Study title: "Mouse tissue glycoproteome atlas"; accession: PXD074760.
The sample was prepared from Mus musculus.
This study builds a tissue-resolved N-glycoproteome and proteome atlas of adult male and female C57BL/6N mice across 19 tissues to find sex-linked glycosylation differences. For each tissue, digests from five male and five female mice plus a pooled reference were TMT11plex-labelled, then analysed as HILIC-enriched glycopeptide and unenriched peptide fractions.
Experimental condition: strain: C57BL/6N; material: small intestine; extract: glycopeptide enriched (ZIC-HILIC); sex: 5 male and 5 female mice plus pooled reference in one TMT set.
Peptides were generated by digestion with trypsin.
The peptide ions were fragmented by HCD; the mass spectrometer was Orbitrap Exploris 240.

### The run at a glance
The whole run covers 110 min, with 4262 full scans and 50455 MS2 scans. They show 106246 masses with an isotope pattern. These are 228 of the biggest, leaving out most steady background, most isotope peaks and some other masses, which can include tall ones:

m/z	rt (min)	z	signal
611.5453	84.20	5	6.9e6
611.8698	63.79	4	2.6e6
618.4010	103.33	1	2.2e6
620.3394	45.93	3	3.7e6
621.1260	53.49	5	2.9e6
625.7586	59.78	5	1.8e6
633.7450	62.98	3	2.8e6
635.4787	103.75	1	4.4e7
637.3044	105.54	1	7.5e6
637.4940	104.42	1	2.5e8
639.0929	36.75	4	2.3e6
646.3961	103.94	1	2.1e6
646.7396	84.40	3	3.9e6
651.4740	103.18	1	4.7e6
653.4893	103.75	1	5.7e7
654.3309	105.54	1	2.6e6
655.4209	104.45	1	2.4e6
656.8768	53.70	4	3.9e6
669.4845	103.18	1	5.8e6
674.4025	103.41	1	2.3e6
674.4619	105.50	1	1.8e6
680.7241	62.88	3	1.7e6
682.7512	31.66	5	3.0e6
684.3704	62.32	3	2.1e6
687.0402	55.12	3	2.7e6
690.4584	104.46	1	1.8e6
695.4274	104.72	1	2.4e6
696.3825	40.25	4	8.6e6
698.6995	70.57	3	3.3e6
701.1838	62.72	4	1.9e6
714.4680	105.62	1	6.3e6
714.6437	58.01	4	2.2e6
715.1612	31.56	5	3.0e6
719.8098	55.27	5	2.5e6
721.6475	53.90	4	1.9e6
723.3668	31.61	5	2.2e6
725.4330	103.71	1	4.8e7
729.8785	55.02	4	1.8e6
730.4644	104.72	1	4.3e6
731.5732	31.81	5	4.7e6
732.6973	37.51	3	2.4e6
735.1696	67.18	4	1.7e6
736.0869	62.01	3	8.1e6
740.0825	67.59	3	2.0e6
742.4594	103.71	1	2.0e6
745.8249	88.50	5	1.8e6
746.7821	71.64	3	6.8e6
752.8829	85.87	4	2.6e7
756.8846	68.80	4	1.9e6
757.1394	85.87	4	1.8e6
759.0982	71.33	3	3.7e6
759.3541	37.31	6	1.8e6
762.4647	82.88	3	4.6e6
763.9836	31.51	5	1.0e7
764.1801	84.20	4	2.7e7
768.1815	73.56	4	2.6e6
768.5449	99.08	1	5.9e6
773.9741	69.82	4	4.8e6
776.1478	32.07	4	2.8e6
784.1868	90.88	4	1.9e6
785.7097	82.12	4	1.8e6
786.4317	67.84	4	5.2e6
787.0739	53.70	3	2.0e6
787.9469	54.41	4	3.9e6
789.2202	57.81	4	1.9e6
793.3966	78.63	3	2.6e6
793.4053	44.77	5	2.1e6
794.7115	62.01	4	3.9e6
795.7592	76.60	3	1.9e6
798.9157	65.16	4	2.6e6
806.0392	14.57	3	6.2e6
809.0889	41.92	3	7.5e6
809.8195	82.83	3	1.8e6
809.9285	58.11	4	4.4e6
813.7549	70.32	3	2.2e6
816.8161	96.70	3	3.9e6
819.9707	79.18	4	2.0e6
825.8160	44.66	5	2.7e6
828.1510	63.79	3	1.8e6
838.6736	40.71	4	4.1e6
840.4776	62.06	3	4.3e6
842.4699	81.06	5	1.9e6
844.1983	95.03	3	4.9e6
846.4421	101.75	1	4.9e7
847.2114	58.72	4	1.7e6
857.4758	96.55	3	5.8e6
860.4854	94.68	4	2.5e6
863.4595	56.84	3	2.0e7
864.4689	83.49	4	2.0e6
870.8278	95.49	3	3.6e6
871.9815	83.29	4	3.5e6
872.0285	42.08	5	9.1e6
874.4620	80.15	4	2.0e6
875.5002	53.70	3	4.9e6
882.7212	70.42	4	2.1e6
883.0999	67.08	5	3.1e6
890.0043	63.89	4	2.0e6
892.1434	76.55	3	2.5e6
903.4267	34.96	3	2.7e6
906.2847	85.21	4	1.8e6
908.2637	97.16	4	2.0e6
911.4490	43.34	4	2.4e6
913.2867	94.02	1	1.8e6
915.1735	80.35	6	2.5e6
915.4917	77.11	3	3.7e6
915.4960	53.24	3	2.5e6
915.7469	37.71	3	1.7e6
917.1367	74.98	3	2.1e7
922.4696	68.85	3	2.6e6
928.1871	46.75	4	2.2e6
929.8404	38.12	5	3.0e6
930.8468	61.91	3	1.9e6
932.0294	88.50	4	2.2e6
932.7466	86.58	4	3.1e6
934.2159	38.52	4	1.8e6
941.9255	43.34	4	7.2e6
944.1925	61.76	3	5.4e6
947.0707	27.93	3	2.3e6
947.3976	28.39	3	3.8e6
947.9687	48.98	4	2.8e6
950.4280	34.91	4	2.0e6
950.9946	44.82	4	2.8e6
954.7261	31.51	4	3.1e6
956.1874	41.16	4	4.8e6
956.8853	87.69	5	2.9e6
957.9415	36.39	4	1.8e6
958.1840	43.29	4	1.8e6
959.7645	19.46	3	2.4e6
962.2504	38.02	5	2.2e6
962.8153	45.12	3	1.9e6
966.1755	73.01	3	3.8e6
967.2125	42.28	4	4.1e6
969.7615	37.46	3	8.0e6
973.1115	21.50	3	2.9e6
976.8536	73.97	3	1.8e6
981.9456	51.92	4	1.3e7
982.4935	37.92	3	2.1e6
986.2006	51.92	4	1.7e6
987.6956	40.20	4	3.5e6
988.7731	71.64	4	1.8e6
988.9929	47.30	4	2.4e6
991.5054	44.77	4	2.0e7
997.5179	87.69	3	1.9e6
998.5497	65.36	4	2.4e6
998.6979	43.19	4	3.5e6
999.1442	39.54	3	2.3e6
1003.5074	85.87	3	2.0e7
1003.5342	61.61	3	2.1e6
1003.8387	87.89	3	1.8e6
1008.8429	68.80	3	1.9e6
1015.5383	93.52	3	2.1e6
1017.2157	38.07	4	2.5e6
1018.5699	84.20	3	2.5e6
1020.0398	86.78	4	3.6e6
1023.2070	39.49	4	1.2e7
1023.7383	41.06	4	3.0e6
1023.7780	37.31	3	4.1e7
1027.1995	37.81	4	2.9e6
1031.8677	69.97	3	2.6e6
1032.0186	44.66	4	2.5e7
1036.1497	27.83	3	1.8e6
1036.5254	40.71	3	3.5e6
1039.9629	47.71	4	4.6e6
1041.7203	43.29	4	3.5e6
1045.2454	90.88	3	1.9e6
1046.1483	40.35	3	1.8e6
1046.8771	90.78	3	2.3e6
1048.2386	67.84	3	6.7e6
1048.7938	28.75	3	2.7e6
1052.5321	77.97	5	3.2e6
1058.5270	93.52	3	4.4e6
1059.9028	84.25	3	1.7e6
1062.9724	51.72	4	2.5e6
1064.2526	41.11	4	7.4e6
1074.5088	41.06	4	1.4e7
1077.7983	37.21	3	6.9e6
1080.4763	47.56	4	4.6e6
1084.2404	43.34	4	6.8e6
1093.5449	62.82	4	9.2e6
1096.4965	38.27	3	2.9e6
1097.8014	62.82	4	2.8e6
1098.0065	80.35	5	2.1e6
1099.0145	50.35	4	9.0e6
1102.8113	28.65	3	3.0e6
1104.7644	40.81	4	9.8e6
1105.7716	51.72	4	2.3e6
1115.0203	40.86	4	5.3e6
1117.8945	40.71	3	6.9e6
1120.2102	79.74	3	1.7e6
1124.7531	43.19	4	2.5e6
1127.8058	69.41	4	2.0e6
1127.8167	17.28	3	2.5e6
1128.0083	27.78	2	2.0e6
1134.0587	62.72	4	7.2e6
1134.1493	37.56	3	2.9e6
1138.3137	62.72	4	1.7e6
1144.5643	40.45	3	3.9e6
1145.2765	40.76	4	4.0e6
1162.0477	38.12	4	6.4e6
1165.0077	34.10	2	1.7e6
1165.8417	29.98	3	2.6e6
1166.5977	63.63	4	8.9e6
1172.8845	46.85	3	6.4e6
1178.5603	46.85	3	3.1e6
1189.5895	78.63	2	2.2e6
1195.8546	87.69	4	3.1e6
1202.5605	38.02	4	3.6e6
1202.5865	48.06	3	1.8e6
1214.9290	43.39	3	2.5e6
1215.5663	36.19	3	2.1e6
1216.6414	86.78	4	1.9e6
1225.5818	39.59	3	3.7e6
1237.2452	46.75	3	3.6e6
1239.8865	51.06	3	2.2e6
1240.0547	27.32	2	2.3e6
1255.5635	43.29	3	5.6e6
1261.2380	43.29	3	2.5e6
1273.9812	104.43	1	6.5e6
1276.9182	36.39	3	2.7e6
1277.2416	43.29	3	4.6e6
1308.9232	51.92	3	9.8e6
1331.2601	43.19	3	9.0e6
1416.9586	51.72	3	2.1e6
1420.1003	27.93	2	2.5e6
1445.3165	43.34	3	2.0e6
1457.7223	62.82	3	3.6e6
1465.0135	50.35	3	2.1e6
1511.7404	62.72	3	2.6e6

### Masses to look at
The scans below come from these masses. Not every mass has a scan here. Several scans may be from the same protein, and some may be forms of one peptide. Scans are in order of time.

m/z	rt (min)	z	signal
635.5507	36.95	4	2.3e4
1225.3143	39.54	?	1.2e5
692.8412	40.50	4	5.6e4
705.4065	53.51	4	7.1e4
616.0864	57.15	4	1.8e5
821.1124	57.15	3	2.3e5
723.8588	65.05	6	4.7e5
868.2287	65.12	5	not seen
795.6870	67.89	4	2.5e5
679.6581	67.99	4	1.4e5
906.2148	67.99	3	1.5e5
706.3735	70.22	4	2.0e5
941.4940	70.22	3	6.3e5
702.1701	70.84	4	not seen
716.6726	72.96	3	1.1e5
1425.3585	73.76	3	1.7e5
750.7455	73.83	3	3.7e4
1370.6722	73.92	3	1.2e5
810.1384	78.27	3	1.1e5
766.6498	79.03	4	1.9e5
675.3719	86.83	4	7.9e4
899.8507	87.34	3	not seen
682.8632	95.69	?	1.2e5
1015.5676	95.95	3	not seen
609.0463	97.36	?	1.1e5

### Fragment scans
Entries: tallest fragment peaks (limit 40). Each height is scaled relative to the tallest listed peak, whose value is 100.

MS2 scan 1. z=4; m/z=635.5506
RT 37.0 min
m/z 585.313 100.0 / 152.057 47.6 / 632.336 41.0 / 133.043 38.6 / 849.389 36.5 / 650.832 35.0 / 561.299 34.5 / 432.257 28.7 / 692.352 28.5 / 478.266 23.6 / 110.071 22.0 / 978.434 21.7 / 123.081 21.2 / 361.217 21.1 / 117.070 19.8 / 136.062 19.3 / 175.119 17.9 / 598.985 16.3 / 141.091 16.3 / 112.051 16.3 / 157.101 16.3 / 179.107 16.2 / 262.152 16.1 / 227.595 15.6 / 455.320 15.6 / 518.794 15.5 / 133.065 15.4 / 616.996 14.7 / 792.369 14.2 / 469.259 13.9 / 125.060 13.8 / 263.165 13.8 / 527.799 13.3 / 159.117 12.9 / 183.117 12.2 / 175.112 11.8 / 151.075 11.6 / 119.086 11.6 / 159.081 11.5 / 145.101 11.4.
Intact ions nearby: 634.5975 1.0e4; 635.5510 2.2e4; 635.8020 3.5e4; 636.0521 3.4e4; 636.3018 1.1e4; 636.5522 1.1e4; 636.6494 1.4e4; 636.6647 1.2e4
Annotation: 175.12 y1 +R, 262.15 y2 +S, 361.22 y3 +V, 432.26 y4 +A, 561.30 y5 +E, 632.34 y6 +A, 792.37 y7 +C[+57.0215], 849.39 y8 +G, 978.43 y9 +E, 455.32 b2 +PK[+229.1629], 478.27 b6^2, 527.80 b7^2 +V, 585.31 b8^2 +D, 650.83 b9^2 +M, 469.26 b6-18^2, 518.79 b7-18^2, 692.35 b10-18^2, 110.07 immonium H, 133.04 immonium C(cam)
Rank 1: PK[+229.1629]HEFSVDMTC[+57.0215]EGC[+57.0215]AEAVSR
Est. probability: 99%
Not ruled out: none close

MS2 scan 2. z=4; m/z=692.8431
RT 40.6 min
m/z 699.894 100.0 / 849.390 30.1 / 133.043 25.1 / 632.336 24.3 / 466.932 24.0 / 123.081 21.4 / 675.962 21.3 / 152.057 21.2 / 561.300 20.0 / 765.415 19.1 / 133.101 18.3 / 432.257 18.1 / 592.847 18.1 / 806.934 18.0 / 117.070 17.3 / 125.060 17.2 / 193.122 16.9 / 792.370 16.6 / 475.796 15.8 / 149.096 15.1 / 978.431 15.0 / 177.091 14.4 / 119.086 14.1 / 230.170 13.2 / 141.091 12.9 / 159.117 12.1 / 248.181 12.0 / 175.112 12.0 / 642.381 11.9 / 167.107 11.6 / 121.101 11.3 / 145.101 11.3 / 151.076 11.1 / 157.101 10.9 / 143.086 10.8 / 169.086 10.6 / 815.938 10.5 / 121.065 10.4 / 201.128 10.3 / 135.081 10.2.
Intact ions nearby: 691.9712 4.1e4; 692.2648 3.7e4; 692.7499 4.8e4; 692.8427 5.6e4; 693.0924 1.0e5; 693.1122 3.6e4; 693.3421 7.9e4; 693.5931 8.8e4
Compared with scan 1, this peptide measures about 229.17 Da heavier. Shared peaks include that scan's y4, y5, y6, y7, y8 and y9. Shifted by that mass, divided by the ion's charge: scan 1's b6^2 to 592.85, b7^2 to 642.38, b8^2 to 699.89, b9^2 to 765.42.
Annotation: 432.26 y4, 561.30 y5 +E, 632.34 y6 +A, 792.37 y7 +C[+57.0215], 849.39 y8 +G, 978.43 y9 +E, 475.80 b4^2, 592.85 b6^2 +FS, 642.38 b7^2 +V, 699.89 b8^2 +D, 466.93 b8^3, 765.42 b9^2 +M, 815.94 b10^2 +T, 806.93 b10-18^2, 133.04 immonium C(cam), 230.17 whole tag
Rank 1: [+229.1629]-PK[+229.1629]HEFSVDMTC[+57.0215]EGC[+57.0215]AEAVSR
Est. probability: 99%
Not ruled out: none close

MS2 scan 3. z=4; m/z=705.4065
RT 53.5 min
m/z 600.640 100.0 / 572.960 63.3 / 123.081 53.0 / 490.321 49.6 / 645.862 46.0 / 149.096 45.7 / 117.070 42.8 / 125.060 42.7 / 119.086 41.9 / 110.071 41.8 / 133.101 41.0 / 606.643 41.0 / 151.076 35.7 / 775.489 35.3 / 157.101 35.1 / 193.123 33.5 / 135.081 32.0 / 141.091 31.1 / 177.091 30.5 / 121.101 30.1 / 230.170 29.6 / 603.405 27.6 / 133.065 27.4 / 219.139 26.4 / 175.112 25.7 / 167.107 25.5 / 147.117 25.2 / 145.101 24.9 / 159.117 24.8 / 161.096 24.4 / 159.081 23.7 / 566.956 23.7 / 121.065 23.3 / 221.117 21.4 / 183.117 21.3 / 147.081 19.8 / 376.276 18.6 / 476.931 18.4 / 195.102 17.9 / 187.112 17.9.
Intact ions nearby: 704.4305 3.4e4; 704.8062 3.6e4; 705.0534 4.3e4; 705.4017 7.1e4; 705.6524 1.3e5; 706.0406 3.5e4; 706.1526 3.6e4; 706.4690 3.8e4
Annotation: 376.28 y1 +K[+229.1629], 490.32 y2 +N, 603.41 y3 +L, 775.49 y5 +AT, 645.86 b7^2, 572.96 b11^3, 606.64 b12^3 +T, 110.07 immonium H, 230.17 whole tag
Rank 1: [+229.1629]-K[+229.1629]VC[+57.0215]IDSEHSSDTLLATLNK[+229.1629]
Est. probability: 90%
Not ruled out: none close

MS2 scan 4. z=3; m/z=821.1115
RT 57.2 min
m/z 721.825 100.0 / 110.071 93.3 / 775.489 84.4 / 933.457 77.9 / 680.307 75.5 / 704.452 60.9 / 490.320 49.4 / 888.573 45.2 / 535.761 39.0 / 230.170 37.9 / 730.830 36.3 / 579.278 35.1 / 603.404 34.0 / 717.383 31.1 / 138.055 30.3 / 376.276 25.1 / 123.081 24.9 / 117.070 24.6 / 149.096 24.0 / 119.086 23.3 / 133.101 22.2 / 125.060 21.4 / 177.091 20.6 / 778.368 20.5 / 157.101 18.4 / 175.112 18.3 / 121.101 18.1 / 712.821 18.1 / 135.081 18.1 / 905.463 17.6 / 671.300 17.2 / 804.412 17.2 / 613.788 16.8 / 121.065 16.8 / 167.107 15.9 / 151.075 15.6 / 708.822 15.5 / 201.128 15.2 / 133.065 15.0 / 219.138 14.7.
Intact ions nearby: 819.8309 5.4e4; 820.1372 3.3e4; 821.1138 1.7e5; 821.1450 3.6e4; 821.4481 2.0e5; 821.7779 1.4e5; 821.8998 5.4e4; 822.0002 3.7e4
Relative to scan 3, the neutral mass is about 357.28 Da lighter. Recurring here: scan 3's y1, y2, y3 and y5.
Annotation: 376.28 y1 +K[+229.1629], 490.32 y2 +N, 603.40 y3 +L, 704.45 y4 +T, 775.49 y5 +A, 888.57 y6 +L, 717.38 b4, 804.41 b5 +S, 933.46 b6 +E, 535.76 b7^2 +H, 579.28 b8^2 +S, 680.31 b10^2 +SD, 730.83 b11^2 +T, 613.79 b9-18^2, 671.30 b10-18^2, 721.83 b11-18^2, 778.37 b12-18^2, 905.46 a6, 110.07 immonium H, 230.17 whole tag
Rank 1: [+229.1629]-VC[+57.0215]IDSEHSSDTLLATLNK[+229.1629]
Est. probability: 99%
Not ruled out: none close

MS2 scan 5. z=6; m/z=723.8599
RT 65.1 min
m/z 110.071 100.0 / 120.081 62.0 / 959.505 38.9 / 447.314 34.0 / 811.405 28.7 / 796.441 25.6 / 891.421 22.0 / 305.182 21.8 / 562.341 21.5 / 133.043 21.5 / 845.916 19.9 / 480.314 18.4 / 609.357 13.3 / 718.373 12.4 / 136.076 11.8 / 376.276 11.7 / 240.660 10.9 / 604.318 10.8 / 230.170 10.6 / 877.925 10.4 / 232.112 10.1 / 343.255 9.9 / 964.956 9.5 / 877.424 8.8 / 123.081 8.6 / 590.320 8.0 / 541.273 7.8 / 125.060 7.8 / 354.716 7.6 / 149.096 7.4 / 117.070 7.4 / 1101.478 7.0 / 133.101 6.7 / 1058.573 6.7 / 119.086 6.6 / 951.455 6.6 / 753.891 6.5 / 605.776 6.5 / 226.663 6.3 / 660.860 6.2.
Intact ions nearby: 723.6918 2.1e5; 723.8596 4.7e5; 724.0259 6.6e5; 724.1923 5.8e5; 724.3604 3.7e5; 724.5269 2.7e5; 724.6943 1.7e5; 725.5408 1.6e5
Annotation: 376.28 y1 +K[+229.1629], 447.31 y2 +A, 562.34 y3 +D, 796.44 y5 +AY, 959.51 y6 +Y, 1058.57 y7 +V, 343.26 b1 +[+229.1629]-I, 480.31 b2 +H, 240.66 b2^2, 609.36 b3 +E, 305.18 b3^2, 354.72 b4^2 +V, 604.32 b9^2, 660.86 b10^2 +I, 718.37 b11^2 +D, 753.89 b12^2 +A, 811.41 b13^2 +D, 541.27 b13^3, 891.42 b14^2 +C[+57.0215], 964.96 b15^2 +F, 110.07 immonium H, 120.08 immonium F, 133.04 immonium C(cam), 136.08 immonium Y, 230.17 whole tag
Rank 1: [+229.1629]-IHEVSTSSHIDADC[+57.0215]FIC[+57.0215]VFLSHGEGNHVYAYDAK[+229.1629] as its M+1 isotope
Est. probability: 85%
Not ruled out: [+229.1629]-IHEVSTSSHIDADC[+57.0215]FIC[+57.0215]VFLSHGEGN[+0.9840]HVYAYDAK[+229.1629] (10%)
The 1 Da shift has two readings: isotope or deamidation.

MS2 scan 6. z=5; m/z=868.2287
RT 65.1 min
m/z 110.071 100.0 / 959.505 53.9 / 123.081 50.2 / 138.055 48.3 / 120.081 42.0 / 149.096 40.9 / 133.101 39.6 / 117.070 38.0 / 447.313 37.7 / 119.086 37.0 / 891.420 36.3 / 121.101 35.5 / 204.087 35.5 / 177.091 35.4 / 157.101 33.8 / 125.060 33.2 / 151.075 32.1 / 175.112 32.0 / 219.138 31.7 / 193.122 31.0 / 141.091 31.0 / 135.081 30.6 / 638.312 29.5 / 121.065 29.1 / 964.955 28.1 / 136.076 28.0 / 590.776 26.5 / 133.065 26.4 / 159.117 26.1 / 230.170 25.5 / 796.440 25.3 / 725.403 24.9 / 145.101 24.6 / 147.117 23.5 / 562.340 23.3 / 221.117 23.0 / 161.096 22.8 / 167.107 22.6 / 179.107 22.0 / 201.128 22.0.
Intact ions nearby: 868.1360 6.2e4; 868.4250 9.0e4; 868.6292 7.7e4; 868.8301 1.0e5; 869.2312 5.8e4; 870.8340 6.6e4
Annotation: 447.31 y2 +AK[+229.1629], 562.34 y3 +D, 725.40 y4 +Y, 796.44 y5 +A, 959.51 y6 +Y, 891.42 b14^2, 964.96 b15^2 +F, 110.07 immonium H, 120.08 immonium F, 136.08 immonium Y, 230.17 whole tag
Rank 1: [+229.1629]-IHEVSTSSHIDADC[+57.0215]FIC[+57.0215]VFLSHGEGNHVYAYDAK[+229.1629]
Est. probability: 60%
Not ruled out: none close

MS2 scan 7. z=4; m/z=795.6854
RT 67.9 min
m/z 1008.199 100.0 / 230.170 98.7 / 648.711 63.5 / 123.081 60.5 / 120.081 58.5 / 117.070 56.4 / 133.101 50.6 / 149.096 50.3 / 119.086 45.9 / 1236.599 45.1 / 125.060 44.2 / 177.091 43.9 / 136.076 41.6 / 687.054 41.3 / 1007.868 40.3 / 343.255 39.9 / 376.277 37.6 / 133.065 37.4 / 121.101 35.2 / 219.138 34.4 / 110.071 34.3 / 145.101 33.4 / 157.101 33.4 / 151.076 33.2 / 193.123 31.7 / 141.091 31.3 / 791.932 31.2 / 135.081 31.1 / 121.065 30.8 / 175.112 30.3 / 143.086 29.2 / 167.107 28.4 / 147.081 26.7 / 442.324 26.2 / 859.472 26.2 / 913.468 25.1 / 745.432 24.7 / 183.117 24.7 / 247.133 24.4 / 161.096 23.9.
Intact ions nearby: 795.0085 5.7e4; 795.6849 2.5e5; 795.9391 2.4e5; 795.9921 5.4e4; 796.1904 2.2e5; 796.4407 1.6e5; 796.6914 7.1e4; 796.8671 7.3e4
Annotation: 376.28 y1 +K[+229.1629], 648.71 y13^3, 687.05 y14^3 +D, 913.47 y20^3, 343.26 b1 +[+229.1629]-L, 442.32 b2 +V, 745.43 b5 +SSE, 859.47 b6 +N, 1236.60 b9 +FDD, 120.08 immonium F, 136.08 immonium Y, 230.17 whole tag
Rank 1: [+229.1629]-LVSSENFDDYMK[+229.1629]EVGVGFATRK[+229.1629]
Est. probability: 90%
Not ruled out: none close

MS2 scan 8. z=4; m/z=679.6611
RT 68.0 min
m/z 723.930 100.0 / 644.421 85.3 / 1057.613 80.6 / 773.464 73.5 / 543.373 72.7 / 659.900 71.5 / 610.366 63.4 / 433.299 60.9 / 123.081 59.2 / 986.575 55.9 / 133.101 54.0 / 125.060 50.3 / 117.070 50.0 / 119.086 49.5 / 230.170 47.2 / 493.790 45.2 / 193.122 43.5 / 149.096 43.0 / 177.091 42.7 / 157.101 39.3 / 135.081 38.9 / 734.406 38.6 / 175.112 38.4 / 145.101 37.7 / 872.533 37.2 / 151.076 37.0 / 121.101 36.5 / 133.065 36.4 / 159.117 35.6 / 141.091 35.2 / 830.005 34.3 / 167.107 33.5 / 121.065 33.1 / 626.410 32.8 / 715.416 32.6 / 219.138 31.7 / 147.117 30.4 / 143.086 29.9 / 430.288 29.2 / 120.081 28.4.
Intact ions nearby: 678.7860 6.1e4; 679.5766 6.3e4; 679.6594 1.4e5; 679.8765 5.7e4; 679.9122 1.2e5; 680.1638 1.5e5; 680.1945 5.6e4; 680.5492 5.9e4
Annotation: 433.30 y2 +GK[+229.1629], 734.41 y4 +WD, 610.37 y6^2 +QK[+229.1629], 659.90 y7^2 +V, 723.93 y8^2 +Q, 773.46 y9^2 +V, 830.01 y10^2 +L, 430.29 b2 +[+229.1629]-SI, 543.37 b3 +I, 644.42 b4 +T, 872.53 b6 +LD, 986.58 b8 +GG, 1057.61 b9 +A, 715.42 y8-17^2, 626.41 b4-18, 230.17 whole tag
Rank 1: [+229.1629]-SIITLDGGALVQVQK[+229.1629]WDGK[+229.1629]
Est. probability: 99%
Not ruled out: none close

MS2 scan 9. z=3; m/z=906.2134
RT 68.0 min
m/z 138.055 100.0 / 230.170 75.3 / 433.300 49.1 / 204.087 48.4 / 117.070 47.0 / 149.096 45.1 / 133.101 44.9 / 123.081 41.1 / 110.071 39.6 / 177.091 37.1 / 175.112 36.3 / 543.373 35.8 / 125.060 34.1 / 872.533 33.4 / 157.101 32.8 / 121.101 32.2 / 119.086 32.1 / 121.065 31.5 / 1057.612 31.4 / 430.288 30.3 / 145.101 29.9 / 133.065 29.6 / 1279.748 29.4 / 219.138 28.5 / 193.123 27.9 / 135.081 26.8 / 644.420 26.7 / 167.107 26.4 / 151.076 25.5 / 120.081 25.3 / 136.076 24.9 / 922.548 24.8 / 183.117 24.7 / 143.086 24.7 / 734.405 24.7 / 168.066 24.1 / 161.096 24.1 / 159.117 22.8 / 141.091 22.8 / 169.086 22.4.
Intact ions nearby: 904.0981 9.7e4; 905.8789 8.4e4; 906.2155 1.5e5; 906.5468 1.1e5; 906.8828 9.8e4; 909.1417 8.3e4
Annotation: 433.30 y2 +GK[+229.1629], 734.41 y4 +WD, 922.55 y13^2, 430.29 b2 +[+229.1629]-SI, 543.37 b3 +I, 644.42 b4 +T, 872.53 b6 +LD, 1057.61 b9 +GGA, 230.17 whole tag
Rank 1: [+229.1629]-SIITLDGGALVQVQK[+229.1629]WDGK[+229.1629] as its M+1 isotope
Est. probability: 90%
Not ruled out: none close

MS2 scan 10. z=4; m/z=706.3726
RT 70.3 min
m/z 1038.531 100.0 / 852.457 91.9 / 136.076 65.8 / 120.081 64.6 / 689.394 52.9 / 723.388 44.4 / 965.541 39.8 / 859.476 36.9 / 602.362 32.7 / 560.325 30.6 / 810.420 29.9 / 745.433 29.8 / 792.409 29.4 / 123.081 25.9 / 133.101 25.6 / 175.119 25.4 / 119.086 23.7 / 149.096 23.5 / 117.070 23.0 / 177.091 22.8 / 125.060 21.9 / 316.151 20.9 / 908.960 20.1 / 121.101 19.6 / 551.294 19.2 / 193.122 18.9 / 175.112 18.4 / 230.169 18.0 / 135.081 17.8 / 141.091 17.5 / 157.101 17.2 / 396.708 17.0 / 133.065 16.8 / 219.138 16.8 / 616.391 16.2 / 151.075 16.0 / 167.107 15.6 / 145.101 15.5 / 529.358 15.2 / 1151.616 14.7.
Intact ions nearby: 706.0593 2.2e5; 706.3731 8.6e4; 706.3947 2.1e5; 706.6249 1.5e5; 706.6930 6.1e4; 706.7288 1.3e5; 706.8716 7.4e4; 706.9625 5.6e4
Annotation: 175.12 y1 +R, 551.29 y5, 908.96 y14^2, 529.36 b3 +[+229.1629]-LVS, 616.39 b4 +S, 745.43 b5 +E, 859.48 b6 +N, 120.08 immonium F, 136.08 immonium Y, 230.17 whole tag
Rank 1: [+229.1629]-LVSSENFDDYMK[+229.1629]EVGVGFATR
Est. probability: 90%
Not ruled out: none close
Likely interfering peptide: [+229.1629]-AASTYSLDILYSGSGILR, 3+, precursor 706.06. Ions: 560.33 b4, 602.36 y6, 689.39 y7, 723.39 b5, 810.42 b6, 852.46 y8, 965.54 y9, 1038.53 b8, 1151.62 b9

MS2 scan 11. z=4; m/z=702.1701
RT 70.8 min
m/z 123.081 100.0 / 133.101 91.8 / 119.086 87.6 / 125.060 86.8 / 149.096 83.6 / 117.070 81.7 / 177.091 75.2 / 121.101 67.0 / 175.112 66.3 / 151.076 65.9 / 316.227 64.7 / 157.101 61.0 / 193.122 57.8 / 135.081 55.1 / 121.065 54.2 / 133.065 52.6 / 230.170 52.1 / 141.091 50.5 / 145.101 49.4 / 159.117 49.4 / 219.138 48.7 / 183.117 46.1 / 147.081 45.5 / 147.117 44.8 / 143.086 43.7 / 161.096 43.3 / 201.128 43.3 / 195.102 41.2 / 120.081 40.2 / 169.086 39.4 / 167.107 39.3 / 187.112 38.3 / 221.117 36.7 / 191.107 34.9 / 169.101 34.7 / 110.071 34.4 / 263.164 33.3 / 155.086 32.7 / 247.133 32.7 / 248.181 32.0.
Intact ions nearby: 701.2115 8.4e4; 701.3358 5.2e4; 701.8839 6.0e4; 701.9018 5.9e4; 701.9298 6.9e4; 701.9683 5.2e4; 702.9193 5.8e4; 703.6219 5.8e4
Annotation: 316.23 y3^2 +VRK[+229.1629], 120.08 immonium F, 230.17 whole tag
Rank 1: [+229.1629]-ESQFLK[+229.1629]EELVVAVEDVRK[+229.1629]
Est. probability: 60%
Not ruled out: none close

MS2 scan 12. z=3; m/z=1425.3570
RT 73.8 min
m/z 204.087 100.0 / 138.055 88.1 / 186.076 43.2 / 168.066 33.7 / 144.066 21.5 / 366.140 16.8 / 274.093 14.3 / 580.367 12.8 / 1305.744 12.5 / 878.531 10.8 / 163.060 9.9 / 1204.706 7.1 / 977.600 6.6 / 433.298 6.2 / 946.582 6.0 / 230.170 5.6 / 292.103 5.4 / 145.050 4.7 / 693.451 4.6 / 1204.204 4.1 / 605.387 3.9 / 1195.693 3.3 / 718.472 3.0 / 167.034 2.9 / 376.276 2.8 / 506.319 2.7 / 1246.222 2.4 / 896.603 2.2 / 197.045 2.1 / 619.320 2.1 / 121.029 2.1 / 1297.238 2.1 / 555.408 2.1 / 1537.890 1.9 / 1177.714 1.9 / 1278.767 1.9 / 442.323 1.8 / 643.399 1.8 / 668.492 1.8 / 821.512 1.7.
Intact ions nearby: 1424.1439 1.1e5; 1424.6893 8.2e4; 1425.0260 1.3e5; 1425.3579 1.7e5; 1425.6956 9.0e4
Annotation: 376.28 y1 +K[+229.1629], 433.30 y2 +G, 580.37 y3 +F, 693.45 y4 +I, 821.51 y5 +Q, 878.53 y6 +G, 977.60 y7 +V, 1177.71 y9 +TV, 1278.77 y10 +T, 1537.89 y13 +TSA, 643.40 b4, 138.06 HexNAc fragment, 144.07 HexNAc fragment, 168.07 HexNAc-2H2O, 186.08 HexNAc-H2O, 204.09 HexNAc, 366.14 HexHexNAc, 1204.20 Y0^2, 1305.74 Y1^2, 230.17 whole tag, 1204.71 Y0^2 M+1
Rank 1: [+229.1629]-LTAQNITSATTVVGQIFGK[+229.1629], glycosylated (about 1865 Da of glycan, composition uncertain), taking the precursor as the M+2 isotope peak
Est. probability: 90%
Not ruled out: none close

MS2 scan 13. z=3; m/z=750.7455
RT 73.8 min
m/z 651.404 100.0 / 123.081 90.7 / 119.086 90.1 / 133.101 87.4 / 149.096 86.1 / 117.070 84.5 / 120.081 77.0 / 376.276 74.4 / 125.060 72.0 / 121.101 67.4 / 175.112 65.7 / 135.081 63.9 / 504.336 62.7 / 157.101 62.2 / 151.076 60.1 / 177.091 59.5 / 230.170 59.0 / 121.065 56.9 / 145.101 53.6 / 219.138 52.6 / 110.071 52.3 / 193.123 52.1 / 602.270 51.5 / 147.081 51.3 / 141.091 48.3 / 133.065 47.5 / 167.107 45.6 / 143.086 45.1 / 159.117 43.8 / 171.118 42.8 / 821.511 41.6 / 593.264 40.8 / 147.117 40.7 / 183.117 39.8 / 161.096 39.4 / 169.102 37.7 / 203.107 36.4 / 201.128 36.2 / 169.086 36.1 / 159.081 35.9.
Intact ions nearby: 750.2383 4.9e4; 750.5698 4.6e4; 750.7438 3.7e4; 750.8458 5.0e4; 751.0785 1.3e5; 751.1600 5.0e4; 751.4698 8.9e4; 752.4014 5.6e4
Annotation: 376.28 y1 +K[+229.1629], 504.34 y2 +Q, 651.40 y3 +F, 821.51 y5 +AV, 602.27 b10^2, 593.26 b10-18^2, 120.08 immonium F, 230.17 whole tag
Rank 1: PTETERC[+57.0215]IESLIAVFQK[+229.1629]
Est. probability: 85%
Not ruled out: none close

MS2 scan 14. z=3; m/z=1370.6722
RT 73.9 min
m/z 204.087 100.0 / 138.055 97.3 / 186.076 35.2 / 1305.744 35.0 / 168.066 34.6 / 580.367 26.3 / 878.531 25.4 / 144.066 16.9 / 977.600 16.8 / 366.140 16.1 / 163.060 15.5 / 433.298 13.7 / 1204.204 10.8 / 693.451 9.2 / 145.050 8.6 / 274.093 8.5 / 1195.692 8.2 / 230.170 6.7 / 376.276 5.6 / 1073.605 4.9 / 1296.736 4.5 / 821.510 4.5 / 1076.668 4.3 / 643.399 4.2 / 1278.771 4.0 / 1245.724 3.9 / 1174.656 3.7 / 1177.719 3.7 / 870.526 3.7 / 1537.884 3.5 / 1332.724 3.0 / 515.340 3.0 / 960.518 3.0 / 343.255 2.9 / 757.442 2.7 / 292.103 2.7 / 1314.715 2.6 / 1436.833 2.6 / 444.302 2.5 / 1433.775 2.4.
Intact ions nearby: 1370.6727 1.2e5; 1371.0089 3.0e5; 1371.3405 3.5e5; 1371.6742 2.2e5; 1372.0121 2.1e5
Annotation: 376.28 y1 +K[+229.1629], 433.30 y2 +G, 580.37 y3 +F, 693.45 y4 +I, 821.51 y5 +Q, 878.53 y6 +G, 977.60 y7 +V, 1076.67 y8 +V, 1177.72 y9 +T, 1278.77 y10 +T, 1436.83 y12 +SA, 1537.88 y13 +T, 343.26 b1 +[+229.1629]-L, 444.30 b2 +T, 515.34 b3 +A, 643.40 b4 +Q, 757.44 b5 +N, 870.53 b6 +I, 1314.72 b11-17, 138.06 HexNAc fragment, 144.07 HexNAc fragment, 168.07 HexNAc-2H2O, 186.08 HexNAc-H2O, 204.09 HexNAc, 366.14 HexHexNAc, 1204.20 Y0^2, 1305.74 Y1^2, 230.17 whole tag
Rank 1: [+229.1629]-LTAQNITSATTVVGQIFGK[+229.1629], glycosylated (about 1703 Da of glycan, composition uncertain)
Est. probability: 90%
Not ruled out: none close

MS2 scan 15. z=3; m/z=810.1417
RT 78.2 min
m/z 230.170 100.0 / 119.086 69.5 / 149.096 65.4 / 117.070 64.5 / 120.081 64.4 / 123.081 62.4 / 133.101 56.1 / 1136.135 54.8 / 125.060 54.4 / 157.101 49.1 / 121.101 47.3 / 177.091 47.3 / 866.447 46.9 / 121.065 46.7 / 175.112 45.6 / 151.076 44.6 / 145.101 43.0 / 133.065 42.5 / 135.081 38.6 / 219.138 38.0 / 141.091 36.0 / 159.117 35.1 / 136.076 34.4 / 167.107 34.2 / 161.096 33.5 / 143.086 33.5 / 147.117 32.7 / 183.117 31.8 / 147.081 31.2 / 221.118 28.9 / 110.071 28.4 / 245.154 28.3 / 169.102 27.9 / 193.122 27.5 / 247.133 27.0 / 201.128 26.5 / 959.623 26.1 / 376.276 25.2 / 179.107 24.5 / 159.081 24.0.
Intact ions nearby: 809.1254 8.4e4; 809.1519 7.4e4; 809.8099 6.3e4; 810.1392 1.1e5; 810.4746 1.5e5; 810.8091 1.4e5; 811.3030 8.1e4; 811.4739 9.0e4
Annotation: 376.28 y1 +K[+229.1629], 959.62 y6, 866.45 b6, 120.08 immonium F, 136.08 immonium Y, 230.17 whole tag
Rank 1: [+229.1629]-YGSSLEFTELLTLVNRK[+229.1629]
Est. probability: 60%
Not ruled out: none close

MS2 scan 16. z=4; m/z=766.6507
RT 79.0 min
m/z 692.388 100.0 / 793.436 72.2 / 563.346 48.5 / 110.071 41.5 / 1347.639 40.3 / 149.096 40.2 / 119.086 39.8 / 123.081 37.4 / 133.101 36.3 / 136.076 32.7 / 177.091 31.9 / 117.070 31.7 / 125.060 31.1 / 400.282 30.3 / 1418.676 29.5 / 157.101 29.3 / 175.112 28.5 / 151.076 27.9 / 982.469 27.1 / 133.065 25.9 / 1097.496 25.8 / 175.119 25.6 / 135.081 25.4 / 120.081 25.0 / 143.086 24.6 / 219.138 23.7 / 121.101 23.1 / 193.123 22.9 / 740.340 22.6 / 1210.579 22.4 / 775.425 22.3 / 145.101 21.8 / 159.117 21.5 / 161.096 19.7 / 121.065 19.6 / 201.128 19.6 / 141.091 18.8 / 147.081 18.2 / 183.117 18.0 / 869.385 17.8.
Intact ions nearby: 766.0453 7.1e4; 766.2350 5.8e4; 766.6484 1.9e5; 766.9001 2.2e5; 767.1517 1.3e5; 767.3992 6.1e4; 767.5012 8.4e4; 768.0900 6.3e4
Annotation: 175.12 y1 +R, 740.34 y6, 869.39 y7 +E, 982.47 y8 +I, 1097.50 y9 +D, 1210.58 y10 +L, 1347.64 y11 +H, 1418.68 y12 +A, 563.35 b3 +[+229.1629]-GIY, 692.39 b4 +E, 793.44 b5 +T, 775.43 b5-18, 110.07 immonium H, 120.08 immonium F, 136.08 immonium Y
Rank 1: [+229.1629]-GIYETPAGTILYHAHLDIEAFTMDR
Est. probability: 99%
Not ruled out: none close

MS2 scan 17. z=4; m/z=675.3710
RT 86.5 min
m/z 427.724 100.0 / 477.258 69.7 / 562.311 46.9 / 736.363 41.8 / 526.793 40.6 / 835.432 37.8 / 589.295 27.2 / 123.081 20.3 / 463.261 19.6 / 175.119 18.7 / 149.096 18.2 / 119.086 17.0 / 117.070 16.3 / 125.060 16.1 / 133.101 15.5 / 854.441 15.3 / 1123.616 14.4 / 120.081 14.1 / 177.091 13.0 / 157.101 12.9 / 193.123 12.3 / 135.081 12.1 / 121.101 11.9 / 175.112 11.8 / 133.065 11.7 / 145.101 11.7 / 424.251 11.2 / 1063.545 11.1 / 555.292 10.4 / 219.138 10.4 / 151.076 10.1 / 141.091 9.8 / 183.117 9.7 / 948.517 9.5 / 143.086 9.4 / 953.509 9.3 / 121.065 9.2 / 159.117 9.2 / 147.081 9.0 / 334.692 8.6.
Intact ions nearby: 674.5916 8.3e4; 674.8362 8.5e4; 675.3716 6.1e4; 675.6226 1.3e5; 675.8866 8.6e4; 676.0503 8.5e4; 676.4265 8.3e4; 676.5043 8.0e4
Annotation: 175.12 y1 +R, 589.30 y5, 736.36 y6 +F, 835.43 y7 +V, 948.52 y8 +I, 1063.55 y9 +D, 424.25 b2 +[+229.1629]-GH, 555.29 b3 +M, 334.69 b4^2 +L, 854.44 b6 +AD, 427.72 b6^2, 953.51 b7 +V, 477.26 b7^2, 526.79 b8^2 +V, 1123.62 b9 +A, 562.31 b9^2, 120.08 immonium F
Rank 1: [+229.1629]-GHMLADVVAIIGTQDIVFGEIDR
Est. probability: 99%
Not ruled out: none close

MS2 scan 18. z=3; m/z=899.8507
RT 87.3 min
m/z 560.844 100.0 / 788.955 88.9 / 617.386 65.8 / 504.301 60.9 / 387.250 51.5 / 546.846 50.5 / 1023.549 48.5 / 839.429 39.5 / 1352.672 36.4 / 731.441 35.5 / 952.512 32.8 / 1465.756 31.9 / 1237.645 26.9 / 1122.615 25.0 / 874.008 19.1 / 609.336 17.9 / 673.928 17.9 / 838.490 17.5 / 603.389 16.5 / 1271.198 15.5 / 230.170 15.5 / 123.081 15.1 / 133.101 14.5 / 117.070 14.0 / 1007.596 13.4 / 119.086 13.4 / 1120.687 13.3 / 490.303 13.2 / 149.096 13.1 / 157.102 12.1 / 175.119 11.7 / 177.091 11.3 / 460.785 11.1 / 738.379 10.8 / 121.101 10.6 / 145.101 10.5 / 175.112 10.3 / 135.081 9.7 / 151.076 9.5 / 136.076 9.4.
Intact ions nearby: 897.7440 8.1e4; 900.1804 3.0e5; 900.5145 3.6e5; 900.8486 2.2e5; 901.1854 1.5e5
Annotation: 788.96 y11^2, 136.08 immonium Y, 230.17 whole tag
Rank 1: [+229.1629]-GSVVLAYSGGLDTSC[+57.0215]ILVWLK[+229.1629] as its M+1 isotope
Est. probability: 60%
Not ruled out: [+229.1629]-QIVQNAILQAMRQVSQESLRR (15%)
Another sequence also explains some of the peaks.

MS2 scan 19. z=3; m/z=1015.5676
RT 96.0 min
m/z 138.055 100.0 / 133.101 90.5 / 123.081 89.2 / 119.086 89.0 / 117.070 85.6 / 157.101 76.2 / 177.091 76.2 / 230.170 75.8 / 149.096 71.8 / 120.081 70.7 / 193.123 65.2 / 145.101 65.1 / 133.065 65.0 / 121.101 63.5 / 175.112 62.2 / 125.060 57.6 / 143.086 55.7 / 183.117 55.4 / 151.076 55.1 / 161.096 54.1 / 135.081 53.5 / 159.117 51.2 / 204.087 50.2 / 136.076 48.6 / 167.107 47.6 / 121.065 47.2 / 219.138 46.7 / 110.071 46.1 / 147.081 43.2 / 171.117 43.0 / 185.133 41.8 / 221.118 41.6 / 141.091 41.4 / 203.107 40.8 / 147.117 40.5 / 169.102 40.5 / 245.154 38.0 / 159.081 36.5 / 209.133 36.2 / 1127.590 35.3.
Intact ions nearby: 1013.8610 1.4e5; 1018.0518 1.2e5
Annotation: 1127.59 b9, 230.17 whole tag
Rank 1: [+229.1629]-AEVQNLGGELVVSGVDSAMSLIQAAK[+229.1629]
Est. probability: 60%
Not ruled out: [+229.1629]-VATELQPSQRRYVSYFSGLLSGSIR as its M+1 isotope (10%)
Another sequence also explains some of the peaks.

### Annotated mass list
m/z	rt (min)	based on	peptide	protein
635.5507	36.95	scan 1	PK[+229.1629]HEFSVDMTC[+57.0215]EGC[+57.0215]AEAVSR	Atox1
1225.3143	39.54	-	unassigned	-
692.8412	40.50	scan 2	[+229.1629]-PK[+229.1629]HEFSVDMTC[+57.0215]EGC[+57.0215]AEAVSR	Atox1
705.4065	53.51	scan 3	[+229.1629]-K[+229.1629]VC[+57.0215]IDSEHSSDTLLATLNK[+229.1629]	Atox1
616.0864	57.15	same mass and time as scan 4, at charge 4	[+229.1629]-VC[+57.0215]IDSEHSSDTLLATLNK[+229.1629]	Atox1
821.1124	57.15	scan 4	[+229.1629]-VC[+57.0215]IDSEHSSDTLLATLNK[+229.1629]	Atox1
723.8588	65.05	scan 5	[+229.1629]-IHEVSTSSHIDADC[+57.0215]FIC[+57.0215]VFLSHGEGNHVYAYDAK[+229.1629] as its M+1 isotope	Casp6
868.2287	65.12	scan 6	[+229.1629]-IHEVSTSSHIDADC[+57.0215]FIC[+57.0215]VFLSHGEGNHVYAYDAK[+229.1629] (uncertain)	Casp6, if the peptide is right
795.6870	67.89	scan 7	[+229.1629]-LVSSENFDDYMK[+229.1629]EVGVGFATRK[+229.1629]	Fabp4
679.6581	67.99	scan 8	[+229.1629]-SIITLDGGALVQVQK[+229.1629]WDGK[+229.1629]	Fabp4
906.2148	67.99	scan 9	[+229.1629]-SIITLDGGALVQVQK[+229.1629]WDGK[+229.1629] as its M+1 isotope	Fabp4
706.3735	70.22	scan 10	[+229.1629]-LVSSENFDDYMK[+229.1629]EVGVGFATR	Fabp4
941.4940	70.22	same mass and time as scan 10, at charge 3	[+229.1629]-LVSSENFDDYMK[+229.1629]EVGVGFATR	Fabp4
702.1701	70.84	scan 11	[+229.1629]-ESQFLK[+229.1629]EELVVAVEDVRK[+229.1629] (uncertain)	Ctnna1, if the peptide is right
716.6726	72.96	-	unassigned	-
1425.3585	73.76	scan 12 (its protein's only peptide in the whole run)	[+229.1629]-LTAQNITSATTVVGQIFGK[+229.1629] plus an N-glycan near 1865 Da; its composition is open, taking the precursor as the M+2 isotope peak	Adgrg7 (rests on one peptide)
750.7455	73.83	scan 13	PTETERC[+57.0215]IESLIAVFQK[+229.1629]	S100a11
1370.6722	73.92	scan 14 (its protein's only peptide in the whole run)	[+229.1629]-LTAQNITSATTVVGQIFGK[+229.1629] plus an N-glycan near 1703 Da; its composition is open	Adgrg7 (rests on one peptide)
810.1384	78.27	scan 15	[+229.1629]-YGSSLEFTELLTLVNRK[+229.1629] (uncertain)	Casp6, if the peptide is right
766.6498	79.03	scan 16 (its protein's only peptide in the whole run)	[+229.1629]-GIYETPAGTILYHAHLDIEAFTMDR	Ass1 (rests on one peptide)
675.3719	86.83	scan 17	[+229.1629]-GHMLADVVAIIGTQDIVFGEIDR	Ndufs2
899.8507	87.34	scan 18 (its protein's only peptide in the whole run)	[+229.1629]-GSVVLAYSGGLDTSC[+57.0215]ILVWLK[+229.1629] as its M+1 isotope (uncertain)	Ass1, if the peptide is right (rests on one peptide)
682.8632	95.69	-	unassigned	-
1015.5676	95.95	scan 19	[+229.1629]-AEVQNLGGELVVSGVDSAMSLIQAAK[+229.1629] (uncertain)	Ctnna1, if the peptide is right
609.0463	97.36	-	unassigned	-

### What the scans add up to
- Scans 1, 2, 3 and 4: 3 peptides of Copper transport protein ATOX1 (Atox1, O08997). These scans cover residues 2-21 and 39-57 of its 68 residues.
- Scans 7, 8, 9 and 10: 3 peptides of Fatty acid-binding protein, adipocyte (Fabp4, P04117). These scans cover residues 11-32 and 83-101 of its 132 residues.